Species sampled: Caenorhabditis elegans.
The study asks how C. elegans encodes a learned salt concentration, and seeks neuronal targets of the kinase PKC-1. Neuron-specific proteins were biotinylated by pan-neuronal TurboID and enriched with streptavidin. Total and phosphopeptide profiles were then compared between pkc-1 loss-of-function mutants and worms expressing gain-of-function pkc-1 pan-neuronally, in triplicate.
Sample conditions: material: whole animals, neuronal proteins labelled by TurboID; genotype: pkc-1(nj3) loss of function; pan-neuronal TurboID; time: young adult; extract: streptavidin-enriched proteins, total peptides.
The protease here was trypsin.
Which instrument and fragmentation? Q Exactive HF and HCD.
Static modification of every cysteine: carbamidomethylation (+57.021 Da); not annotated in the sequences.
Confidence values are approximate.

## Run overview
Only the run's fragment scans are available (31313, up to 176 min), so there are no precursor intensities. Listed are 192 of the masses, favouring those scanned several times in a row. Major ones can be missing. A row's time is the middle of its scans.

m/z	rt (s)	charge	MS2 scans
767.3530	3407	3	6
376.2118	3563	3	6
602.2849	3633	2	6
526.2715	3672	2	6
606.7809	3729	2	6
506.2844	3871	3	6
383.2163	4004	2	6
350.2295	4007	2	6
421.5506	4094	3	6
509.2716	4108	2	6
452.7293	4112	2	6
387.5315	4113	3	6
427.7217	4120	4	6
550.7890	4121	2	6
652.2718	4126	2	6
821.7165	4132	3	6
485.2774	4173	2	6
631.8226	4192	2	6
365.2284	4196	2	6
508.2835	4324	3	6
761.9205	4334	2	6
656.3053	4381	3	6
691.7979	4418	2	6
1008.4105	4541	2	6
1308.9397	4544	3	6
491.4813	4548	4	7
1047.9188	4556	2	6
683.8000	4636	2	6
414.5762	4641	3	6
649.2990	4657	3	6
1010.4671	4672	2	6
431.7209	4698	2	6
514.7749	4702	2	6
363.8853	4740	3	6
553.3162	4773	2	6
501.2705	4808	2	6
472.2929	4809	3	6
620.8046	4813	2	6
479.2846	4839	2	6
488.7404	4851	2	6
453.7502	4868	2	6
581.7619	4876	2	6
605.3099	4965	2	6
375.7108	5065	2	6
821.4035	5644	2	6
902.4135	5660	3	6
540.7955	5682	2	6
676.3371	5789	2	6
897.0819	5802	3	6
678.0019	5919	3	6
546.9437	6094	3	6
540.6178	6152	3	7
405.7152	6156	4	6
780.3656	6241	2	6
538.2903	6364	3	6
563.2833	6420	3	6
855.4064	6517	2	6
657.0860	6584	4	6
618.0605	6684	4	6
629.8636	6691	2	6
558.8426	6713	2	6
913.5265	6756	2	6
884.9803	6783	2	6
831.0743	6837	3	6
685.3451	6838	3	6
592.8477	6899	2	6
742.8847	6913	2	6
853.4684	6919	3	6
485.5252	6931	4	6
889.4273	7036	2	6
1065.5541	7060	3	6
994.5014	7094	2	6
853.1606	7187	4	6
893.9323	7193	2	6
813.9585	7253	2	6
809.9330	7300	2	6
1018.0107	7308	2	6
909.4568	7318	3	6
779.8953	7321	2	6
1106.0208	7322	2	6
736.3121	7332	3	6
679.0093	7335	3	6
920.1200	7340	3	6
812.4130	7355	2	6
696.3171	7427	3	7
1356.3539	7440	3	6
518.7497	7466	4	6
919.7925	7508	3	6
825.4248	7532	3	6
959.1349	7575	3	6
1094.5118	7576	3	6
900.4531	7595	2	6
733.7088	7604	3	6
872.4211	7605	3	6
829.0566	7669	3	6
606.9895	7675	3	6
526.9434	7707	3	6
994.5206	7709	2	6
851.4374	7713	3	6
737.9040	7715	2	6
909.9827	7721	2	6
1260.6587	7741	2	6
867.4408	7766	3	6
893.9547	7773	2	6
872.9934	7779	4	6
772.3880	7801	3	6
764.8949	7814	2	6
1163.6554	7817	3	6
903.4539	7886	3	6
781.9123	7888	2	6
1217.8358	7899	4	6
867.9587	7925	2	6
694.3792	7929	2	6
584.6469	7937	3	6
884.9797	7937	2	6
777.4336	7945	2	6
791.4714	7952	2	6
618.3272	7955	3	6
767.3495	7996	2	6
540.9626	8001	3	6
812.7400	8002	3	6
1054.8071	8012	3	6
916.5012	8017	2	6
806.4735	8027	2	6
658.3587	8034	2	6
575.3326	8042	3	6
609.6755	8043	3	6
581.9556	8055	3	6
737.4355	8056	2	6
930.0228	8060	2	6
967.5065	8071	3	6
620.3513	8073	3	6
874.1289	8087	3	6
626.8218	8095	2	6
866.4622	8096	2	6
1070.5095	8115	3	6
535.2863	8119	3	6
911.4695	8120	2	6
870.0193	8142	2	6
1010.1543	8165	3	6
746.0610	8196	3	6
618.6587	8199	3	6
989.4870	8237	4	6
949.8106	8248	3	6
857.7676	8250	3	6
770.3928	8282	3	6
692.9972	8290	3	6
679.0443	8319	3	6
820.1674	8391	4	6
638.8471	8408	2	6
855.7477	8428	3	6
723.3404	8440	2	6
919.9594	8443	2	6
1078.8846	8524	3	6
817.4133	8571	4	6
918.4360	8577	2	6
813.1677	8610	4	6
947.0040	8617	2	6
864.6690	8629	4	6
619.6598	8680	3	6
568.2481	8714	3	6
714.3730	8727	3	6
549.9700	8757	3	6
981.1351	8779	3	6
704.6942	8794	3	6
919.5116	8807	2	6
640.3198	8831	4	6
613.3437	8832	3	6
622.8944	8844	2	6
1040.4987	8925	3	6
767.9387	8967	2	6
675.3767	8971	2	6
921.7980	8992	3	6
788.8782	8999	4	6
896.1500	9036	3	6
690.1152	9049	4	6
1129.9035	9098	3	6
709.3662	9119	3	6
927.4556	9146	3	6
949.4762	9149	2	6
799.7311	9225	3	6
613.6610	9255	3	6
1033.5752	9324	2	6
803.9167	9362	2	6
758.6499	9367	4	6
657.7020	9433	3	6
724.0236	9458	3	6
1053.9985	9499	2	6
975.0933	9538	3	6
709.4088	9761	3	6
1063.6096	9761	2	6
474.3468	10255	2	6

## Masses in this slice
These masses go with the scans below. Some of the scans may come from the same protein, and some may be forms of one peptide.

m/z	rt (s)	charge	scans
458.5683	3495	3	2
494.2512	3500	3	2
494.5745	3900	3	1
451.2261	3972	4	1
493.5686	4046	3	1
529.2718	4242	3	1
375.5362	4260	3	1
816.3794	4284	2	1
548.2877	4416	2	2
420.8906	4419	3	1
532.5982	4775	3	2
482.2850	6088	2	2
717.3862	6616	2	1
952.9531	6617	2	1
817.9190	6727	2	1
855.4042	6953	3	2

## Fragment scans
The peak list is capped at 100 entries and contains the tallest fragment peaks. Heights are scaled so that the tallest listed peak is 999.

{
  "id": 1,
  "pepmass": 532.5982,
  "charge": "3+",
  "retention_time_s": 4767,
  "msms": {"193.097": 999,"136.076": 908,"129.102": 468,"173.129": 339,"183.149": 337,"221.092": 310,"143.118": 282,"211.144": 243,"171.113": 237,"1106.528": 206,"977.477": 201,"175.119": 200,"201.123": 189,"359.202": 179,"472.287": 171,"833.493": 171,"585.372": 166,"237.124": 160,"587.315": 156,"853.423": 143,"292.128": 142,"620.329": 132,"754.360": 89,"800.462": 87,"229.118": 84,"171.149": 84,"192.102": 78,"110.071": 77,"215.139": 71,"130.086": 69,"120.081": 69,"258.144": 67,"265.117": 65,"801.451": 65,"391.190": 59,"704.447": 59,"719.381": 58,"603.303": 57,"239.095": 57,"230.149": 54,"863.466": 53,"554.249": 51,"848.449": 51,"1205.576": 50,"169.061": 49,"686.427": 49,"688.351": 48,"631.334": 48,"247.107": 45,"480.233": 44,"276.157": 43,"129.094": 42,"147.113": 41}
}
Plausible peptides: {"GYAVVEEEVTDEKK": 0.98}
From: Uncharacterized helicase C28H8.3 (C28H8.3, Q09475)
Explained peaks: y1-H2O = 129.102, y1-NH3 = 130.086, Y immonium = 136.076, int(AV-CO) = 143.118, y1 = 147.113, int(AV) = 171.113, int(VT-CO) = 173.129, a2 = 193.097, int(VT) = 201.123, b2 = 221.092, int(VE) = 229.118, int(EK-CO) = 230.149, int(EK) = 258.144, b3 = 292.128, b4 = 391.190, y8-H2O++ = 480.233, y10++ = 603.303, y5 = 620.329, y12++ = 688.351, y6 = 719.381, y7 = 848.449, y8 = 977.477, y9 = 1106.528, y10 = 1205.576
Probably co-isolated: YTNTLLPSR, 2+, precursor 532.79. Ions: y1 = 175.119, b2 = 265.117, y3 = 359.202, y4 = 472.287, y5 = 585.372, y7 = 800.462

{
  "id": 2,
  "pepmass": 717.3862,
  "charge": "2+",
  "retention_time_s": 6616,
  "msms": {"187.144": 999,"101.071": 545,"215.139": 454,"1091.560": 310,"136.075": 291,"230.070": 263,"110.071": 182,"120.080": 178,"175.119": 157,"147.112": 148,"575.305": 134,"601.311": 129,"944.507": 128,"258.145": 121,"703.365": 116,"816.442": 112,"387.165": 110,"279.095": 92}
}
Plausible peptides: {"TLQFQLQALDEK": 0.99}
From: Intersectin-1 (itsn-1, A0A0K3AS36)
Explained peaks: Q immonium = 101.071, F immonium = 120.080, y1 = 147.112, a2 = 187.144, b2 = 215.139, y2-H2O = 258.145, y5 = 575.305, y10-H2O++ = 601.311, y6 = 703.365, y7 = 816.442, y8 = 944.507, y9 = 1091.560

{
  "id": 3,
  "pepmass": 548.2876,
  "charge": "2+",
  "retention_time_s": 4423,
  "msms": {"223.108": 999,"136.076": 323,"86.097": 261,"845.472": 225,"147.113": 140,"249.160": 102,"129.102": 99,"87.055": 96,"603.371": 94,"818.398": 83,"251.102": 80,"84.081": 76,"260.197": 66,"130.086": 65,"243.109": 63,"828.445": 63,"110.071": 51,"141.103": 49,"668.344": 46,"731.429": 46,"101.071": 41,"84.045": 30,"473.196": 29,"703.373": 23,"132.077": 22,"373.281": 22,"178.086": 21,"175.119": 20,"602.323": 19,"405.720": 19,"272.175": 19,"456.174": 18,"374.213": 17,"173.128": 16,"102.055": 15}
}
Plausible peptides: {"SYNQTEILK": 0.99}
From: Intersectin-1 (itsn-1, A0A0K3AS36)
Explained peaks: E-H2O immonium = 84.045, K-NH3 immonium = 84.081, L/I immonium = 86.097, N immonium = 87.055, Q immonium = 101.071, E immonium = 102.055, y1-H2O = 129.102, y1-NH3 = 130.086, Y immonium = 136.076, y1 = 147.113, a2 = 223.108, int(NQ) = 243.109, b2 = 251.102, y2 = 260.197, y3 = 373.281, int(NQTE) = 473.196, y5 = 603.371, y6 = 731.429, y7-NH3 = 828.445, y7 = 845.472

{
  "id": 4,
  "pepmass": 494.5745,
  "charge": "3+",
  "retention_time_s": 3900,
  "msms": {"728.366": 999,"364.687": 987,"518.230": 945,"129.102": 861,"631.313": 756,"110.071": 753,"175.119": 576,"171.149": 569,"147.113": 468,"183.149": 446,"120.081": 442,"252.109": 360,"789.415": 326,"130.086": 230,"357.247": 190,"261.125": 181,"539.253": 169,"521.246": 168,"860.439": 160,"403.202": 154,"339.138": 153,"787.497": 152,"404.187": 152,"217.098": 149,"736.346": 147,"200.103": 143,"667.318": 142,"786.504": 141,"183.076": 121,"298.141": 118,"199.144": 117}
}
Plausible peptides: {"HNSISAGSPLNNDR": 0.99}
From: Intersectin-1 (itsn-1, A0A0K3AS36)
Explained peaks: H immonium = 110.071, y1 = 175.119, b2 = 252.109, b5-H2O++ = 261.125, b3 = 339.138, y6++ = 364.687, y3 = 404.187, y4 = 518.230, b5-H2O = 521.246, b5 = 539.253, y5 = 631.313, b7 = 667.318, y6 = 728.366

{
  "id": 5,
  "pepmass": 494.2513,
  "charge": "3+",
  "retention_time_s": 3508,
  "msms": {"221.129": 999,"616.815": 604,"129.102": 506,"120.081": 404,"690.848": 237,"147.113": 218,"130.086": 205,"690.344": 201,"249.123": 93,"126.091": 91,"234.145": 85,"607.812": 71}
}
Plausible peptides: {"TFEDKRQDNLSK": 0.90}
From: Intersectin-1 (itsn-1, A0A0K3AS36)
Explained peaks: F immonium = 120.081, y1-H2O = 129.102, y1-NH3 = 130.086, y1 = 147.113, a2 = 221.129, y2 = 234.145, b2 = 249.123, y10-H2O++ = 607.812, y10++ = 616.815, y11++ = 690.344, y11++ M+1 = 690.848

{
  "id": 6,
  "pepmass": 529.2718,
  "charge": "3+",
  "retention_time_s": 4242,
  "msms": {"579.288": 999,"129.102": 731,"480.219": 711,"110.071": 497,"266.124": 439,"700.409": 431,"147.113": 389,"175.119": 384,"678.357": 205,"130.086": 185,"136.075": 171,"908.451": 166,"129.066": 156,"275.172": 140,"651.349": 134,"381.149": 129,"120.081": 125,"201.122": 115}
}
Plausible peptides: {"HQDVVVEQTQFQK": 0.99}
From: Protein kinase domain-containing protein (hpo-34, Q93637)
Explained peaks: H immonium = 110.071, F immonium = 120.081, y1-H2O = 129.102, y1-NH3 = 130.086, y1 = 147.113, b2 = 266.124, y2 = 275.172, b3 = 381.149, b4 = 480.219, b5 = 579.288, y5 = 651.349, b6 = 678.357, y7 = 908.451

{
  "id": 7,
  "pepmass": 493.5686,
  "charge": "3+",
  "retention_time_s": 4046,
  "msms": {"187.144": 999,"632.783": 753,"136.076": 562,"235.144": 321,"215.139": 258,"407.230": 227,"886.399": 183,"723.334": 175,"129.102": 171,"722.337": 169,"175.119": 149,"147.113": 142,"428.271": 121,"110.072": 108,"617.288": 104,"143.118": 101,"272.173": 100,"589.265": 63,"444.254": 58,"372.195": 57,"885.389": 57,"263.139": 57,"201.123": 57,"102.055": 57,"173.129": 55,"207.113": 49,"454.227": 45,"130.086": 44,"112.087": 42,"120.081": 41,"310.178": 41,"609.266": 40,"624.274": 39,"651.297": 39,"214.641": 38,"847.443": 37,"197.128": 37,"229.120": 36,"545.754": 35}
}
Plausible peptides: {"TLSSSMEEADRPR": 0.99}
From: Uncharacterized protein ZK1073.1 (ZK1073.1, O02485)
Explained peaks: E immonium = 102.055, R-NH3 immonium = 112.087, int(LS-CO) = 173.129, y1 = 175.119, a2 = 187.144, b2-H2O = 197.128, int(LS) = 201.123, y3++ = 214.641, b2 = 215.139, y2 = 272.173, y6++ = 372.195, y3 = 428.271, y9++ = 545.754, y10++ = 589.265, y11-NH3++ = 624.274, y11++ = 632.783

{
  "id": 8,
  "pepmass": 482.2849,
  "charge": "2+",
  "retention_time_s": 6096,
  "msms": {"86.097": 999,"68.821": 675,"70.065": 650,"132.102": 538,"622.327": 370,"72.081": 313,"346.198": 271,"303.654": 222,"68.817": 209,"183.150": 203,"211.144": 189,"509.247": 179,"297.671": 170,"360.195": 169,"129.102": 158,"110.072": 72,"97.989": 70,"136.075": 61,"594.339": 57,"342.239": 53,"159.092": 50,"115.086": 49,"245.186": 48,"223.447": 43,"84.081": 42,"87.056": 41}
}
Plausible peptides: no confident match

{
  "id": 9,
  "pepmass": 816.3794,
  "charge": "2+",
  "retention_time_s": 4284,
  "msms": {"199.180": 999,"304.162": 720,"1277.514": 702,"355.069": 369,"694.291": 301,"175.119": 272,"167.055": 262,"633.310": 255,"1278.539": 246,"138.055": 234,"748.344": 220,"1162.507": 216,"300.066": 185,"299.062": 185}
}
Plausible peptides: {"LIQDGDNQDLTDER": 0.90}
From: Probable acyl-coenzyme A oxidase acox-1.5 (acox-1.5, P34355)
Explained peaks: y1 = 175.119, a2 = 199.180, y2 = 304.162, y5 = 633.310, y12-H2O++ = 694.291, y6 = 748.344, y10 = 1162.507, y11 = 1277.514

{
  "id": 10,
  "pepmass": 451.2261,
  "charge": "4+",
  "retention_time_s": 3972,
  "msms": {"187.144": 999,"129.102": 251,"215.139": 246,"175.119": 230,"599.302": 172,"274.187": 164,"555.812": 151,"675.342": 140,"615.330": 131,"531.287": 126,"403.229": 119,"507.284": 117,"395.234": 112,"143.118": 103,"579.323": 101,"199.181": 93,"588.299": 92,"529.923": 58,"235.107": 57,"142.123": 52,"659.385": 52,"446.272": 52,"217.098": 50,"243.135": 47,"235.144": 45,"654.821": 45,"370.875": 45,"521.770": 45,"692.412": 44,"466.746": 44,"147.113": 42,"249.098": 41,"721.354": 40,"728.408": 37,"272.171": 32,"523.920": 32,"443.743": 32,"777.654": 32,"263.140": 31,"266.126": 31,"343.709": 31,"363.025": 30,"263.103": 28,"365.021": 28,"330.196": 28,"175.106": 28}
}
Plausible peptides: {"TIFDQHQGTDKQEVR": 0.99}
From: Uncharacterized helicase C28H8.3 (C28H8.3, Q09475)
Explained peaks: y1 = 175.119, a2 = 187.144, b2 = 215.139, int(FD-CO) = 235.107, int(FD) = 263.103, int(QH) = 266.126, y2 = 274.187, y5++ = 330.196, y3 = 403.229, y8++ = 466.746, y9-H2O++ = 521.770, y13+++ = 529.923, y4 = 531.287, y10++ = 599.302, y11-NH3++ = 654.821, y5 = 659.385

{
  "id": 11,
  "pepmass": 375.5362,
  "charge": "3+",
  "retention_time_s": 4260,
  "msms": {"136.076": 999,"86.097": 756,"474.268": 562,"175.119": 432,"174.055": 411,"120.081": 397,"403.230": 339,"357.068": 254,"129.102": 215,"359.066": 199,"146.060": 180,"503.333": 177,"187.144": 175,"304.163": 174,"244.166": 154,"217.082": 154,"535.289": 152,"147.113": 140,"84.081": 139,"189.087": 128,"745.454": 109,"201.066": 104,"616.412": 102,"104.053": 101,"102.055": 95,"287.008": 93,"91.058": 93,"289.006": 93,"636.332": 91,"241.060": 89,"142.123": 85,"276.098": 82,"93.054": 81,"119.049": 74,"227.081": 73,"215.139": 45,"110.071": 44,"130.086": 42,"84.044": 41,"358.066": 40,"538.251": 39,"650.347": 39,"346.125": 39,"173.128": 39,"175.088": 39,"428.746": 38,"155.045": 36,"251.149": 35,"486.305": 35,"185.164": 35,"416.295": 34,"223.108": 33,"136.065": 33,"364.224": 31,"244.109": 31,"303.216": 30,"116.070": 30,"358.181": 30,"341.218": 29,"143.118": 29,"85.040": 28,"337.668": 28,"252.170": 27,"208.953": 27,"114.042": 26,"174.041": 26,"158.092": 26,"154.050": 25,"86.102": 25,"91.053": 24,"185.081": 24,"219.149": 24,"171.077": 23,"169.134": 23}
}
Plausible peptides: {"YSEELSLKR": 0.90}
From: Protein unc-112 (unc-112, Q18685)
Explained peaks: E-H2O immonium = 84.044, K-NH3 immonium = 84.081, L/I immonium = 86.097, E immonium = 102.055, Y immonium = 136.076, y1-NH3 = 158.092, y1 = 175.119, a2 = 223.108, y4++ = 252.170, y2 = 303.216, int(SEE) = 346.125, y6-H2O++ = 364.224, y3 = 416.295, y7-H2O++ = 428.746, y4-NH3 = 486.305, y4 = 503.333, y5 = 616.412, y6 = 745.454

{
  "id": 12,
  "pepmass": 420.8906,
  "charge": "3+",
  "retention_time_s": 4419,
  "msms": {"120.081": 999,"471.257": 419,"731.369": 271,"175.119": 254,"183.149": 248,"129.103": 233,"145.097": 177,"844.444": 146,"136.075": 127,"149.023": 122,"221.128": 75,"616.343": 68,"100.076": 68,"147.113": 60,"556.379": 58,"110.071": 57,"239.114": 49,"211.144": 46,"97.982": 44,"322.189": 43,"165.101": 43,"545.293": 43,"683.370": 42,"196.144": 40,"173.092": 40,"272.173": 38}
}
Plausible peptides: {"ATFPLDSEKPR": 0.99}
From: Not3 domain-containing protein (ntl-3, G5EFX8)
Explained peaks: F immonium = 120.081, a2 = 145.097, b2 = 173.092, y1 = 175.119, int(PL-CO) = 183.149, int(PL) = 211.144, y2 = 272.173, y8++ = 471.257, y5 = 616.343, y6 = 731.369, y7 = 844.444

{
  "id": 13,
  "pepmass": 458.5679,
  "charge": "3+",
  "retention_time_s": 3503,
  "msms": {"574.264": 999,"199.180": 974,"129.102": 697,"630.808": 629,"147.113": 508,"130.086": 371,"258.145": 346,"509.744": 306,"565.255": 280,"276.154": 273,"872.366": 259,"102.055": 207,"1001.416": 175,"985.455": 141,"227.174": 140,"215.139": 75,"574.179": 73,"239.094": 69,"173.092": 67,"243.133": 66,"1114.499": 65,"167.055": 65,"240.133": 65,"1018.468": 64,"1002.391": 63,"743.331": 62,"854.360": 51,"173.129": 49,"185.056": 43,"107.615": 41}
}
Plausible peptides: {"IIEAQREEEEK": 0.99}
From: Intersectin-1 (itsn-1, A0A0K3AS36)
Explained peaks: E immonium = 102.055, y1-H2O = 129.102, y1-NH3 = 130.086, y1 = 147.113, a2 = 199.180, int(IE-CO) = 215.139, b2 = 227.174, int(IE) = 243.133, y2-H2O = 258.145, y2 = 276.154, y8++ = 509.744, y9-H2O++ = 565.255, y9++ = 574.264, y10++ = 630.808, y8 = 1018.468

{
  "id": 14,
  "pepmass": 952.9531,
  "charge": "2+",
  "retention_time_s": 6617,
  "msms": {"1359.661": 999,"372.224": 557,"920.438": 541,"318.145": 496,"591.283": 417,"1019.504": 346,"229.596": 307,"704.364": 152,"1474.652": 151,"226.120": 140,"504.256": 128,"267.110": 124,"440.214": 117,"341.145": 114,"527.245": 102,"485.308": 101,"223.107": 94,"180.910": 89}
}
Plausible peptides: no peptide assigned

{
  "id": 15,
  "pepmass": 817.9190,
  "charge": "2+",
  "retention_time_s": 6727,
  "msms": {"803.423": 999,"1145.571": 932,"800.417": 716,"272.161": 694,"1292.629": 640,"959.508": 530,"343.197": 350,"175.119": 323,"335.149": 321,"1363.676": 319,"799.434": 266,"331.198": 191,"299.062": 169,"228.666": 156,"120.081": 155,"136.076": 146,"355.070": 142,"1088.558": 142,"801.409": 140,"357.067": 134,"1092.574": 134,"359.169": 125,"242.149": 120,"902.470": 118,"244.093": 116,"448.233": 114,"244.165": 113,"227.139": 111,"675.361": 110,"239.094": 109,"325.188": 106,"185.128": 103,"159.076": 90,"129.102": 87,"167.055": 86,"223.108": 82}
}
Plausible peptides: {"SAIAFGEGVGANIICR": 0.99}
From: Uncharacterized protein ZK1073.1 (ZK1073.1, O02485)
Explained peaks: F immonium = 120.081, b2 = 159.076, y1 = 175.119, int(AI) = 185.128, int(GEG) = 244.093, a3 = 244.165, b3 = 272.161, b4-H2O = 325.188, y2 = 335.149, b4 = 343.197, y3 = 448.233, y5 = 675.361, y7 = 803.423, y9 = 959.508, y10 = 1088.558, y11 = 1145.571, y12 = 1292.629, y13 = 1363.676

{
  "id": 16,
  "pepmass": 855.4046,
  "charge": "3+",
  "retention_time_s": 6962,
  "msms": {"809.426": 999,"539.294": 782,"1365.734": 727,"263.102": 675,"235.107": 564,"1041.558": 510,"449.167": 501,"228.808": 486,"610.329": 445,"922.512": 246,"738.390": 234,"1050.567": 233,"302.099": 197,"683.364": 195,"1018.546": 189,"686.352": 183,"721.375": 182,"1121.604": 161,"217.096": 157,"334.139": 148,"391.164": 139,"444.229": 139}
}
Plausible peptides: {"FDADFGATSTADPFAQIAQAPAHSK": 0.90}
From: Intersectin-1 (itsn-1, A0A0K3AS36)
Explained peaks: a2 = 235.107, b2 = 263.102, int(DAD) = 302.099, b3 = 334.139, b4 = 449.167, y5 = 539.294, y6 = 610.329, y13++ = 683.364, y7 = 738.390, y8 = 809.426, y9 = 922.512, y10 = 1050.567, y11 = 1121.604, y13 = 1365.734

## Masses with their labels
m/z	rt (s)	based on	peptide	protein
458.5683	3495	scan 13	IIEAQREEEEK	itsn-1
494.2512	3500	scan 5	TFEDKRQDNLSK	itsn-1
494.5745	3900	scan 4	HNSISAGSPLNNDR	itsn-1
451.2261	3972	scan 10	TIFDQHQGTDKQEVR	C28H8.3
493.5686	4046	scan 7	TLSSSMEEADRPR	ZK1073.1
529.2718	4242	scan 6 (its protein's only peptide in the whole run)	HQDVVVEQTQFQK	hpo-34 (rests on one peptide)
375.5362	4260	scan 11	YSEELSLKR	unc-112
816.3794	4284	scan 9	LIQDGDNQDLTDER	acox-1.5
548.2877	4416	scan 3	SYNQTEILK	itsn-1
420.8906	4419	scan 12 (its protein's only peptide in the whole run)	ATFPLDSEKPR	ntl-3 (rests on one peptide)
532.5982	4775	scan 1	GYAVVEEEVTDEKK	C28H8.3
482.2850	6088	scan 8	unknown	-
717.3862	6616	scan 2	TLQFQLQALDEK	itsn-1
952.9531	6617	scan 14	unknown	-
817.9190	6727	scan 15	SAIAFGEGVGANIICR	ZK1073.1
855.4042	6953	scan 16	FDADFGATSTADPFAQIAQAPAHSK	itsn-1

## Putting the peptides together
- Scans 1 and 10: 2 peptides of Uncharacterized helicase C28H8.3 (C28H8.3, Q09475). These scans cover residues 572-585 and 680-694 of its 1714 residues.
- Scans 2, 3, 4, 5, 13 and 16: 6 peptides of Intersectin-1 (itsn-1, A0A0K3AS36). These scans cover residues 146-159, 290-301, 359-369, 418-429, 533-541 and 628-652 of its 1087 residues.
- Scans 7 and 15: 2 peptides of Uncharacterized protein ZK1073.1 (ZK1073.1, O02485). These scans cover residues 107-122 and 298-310 of its 325 residues.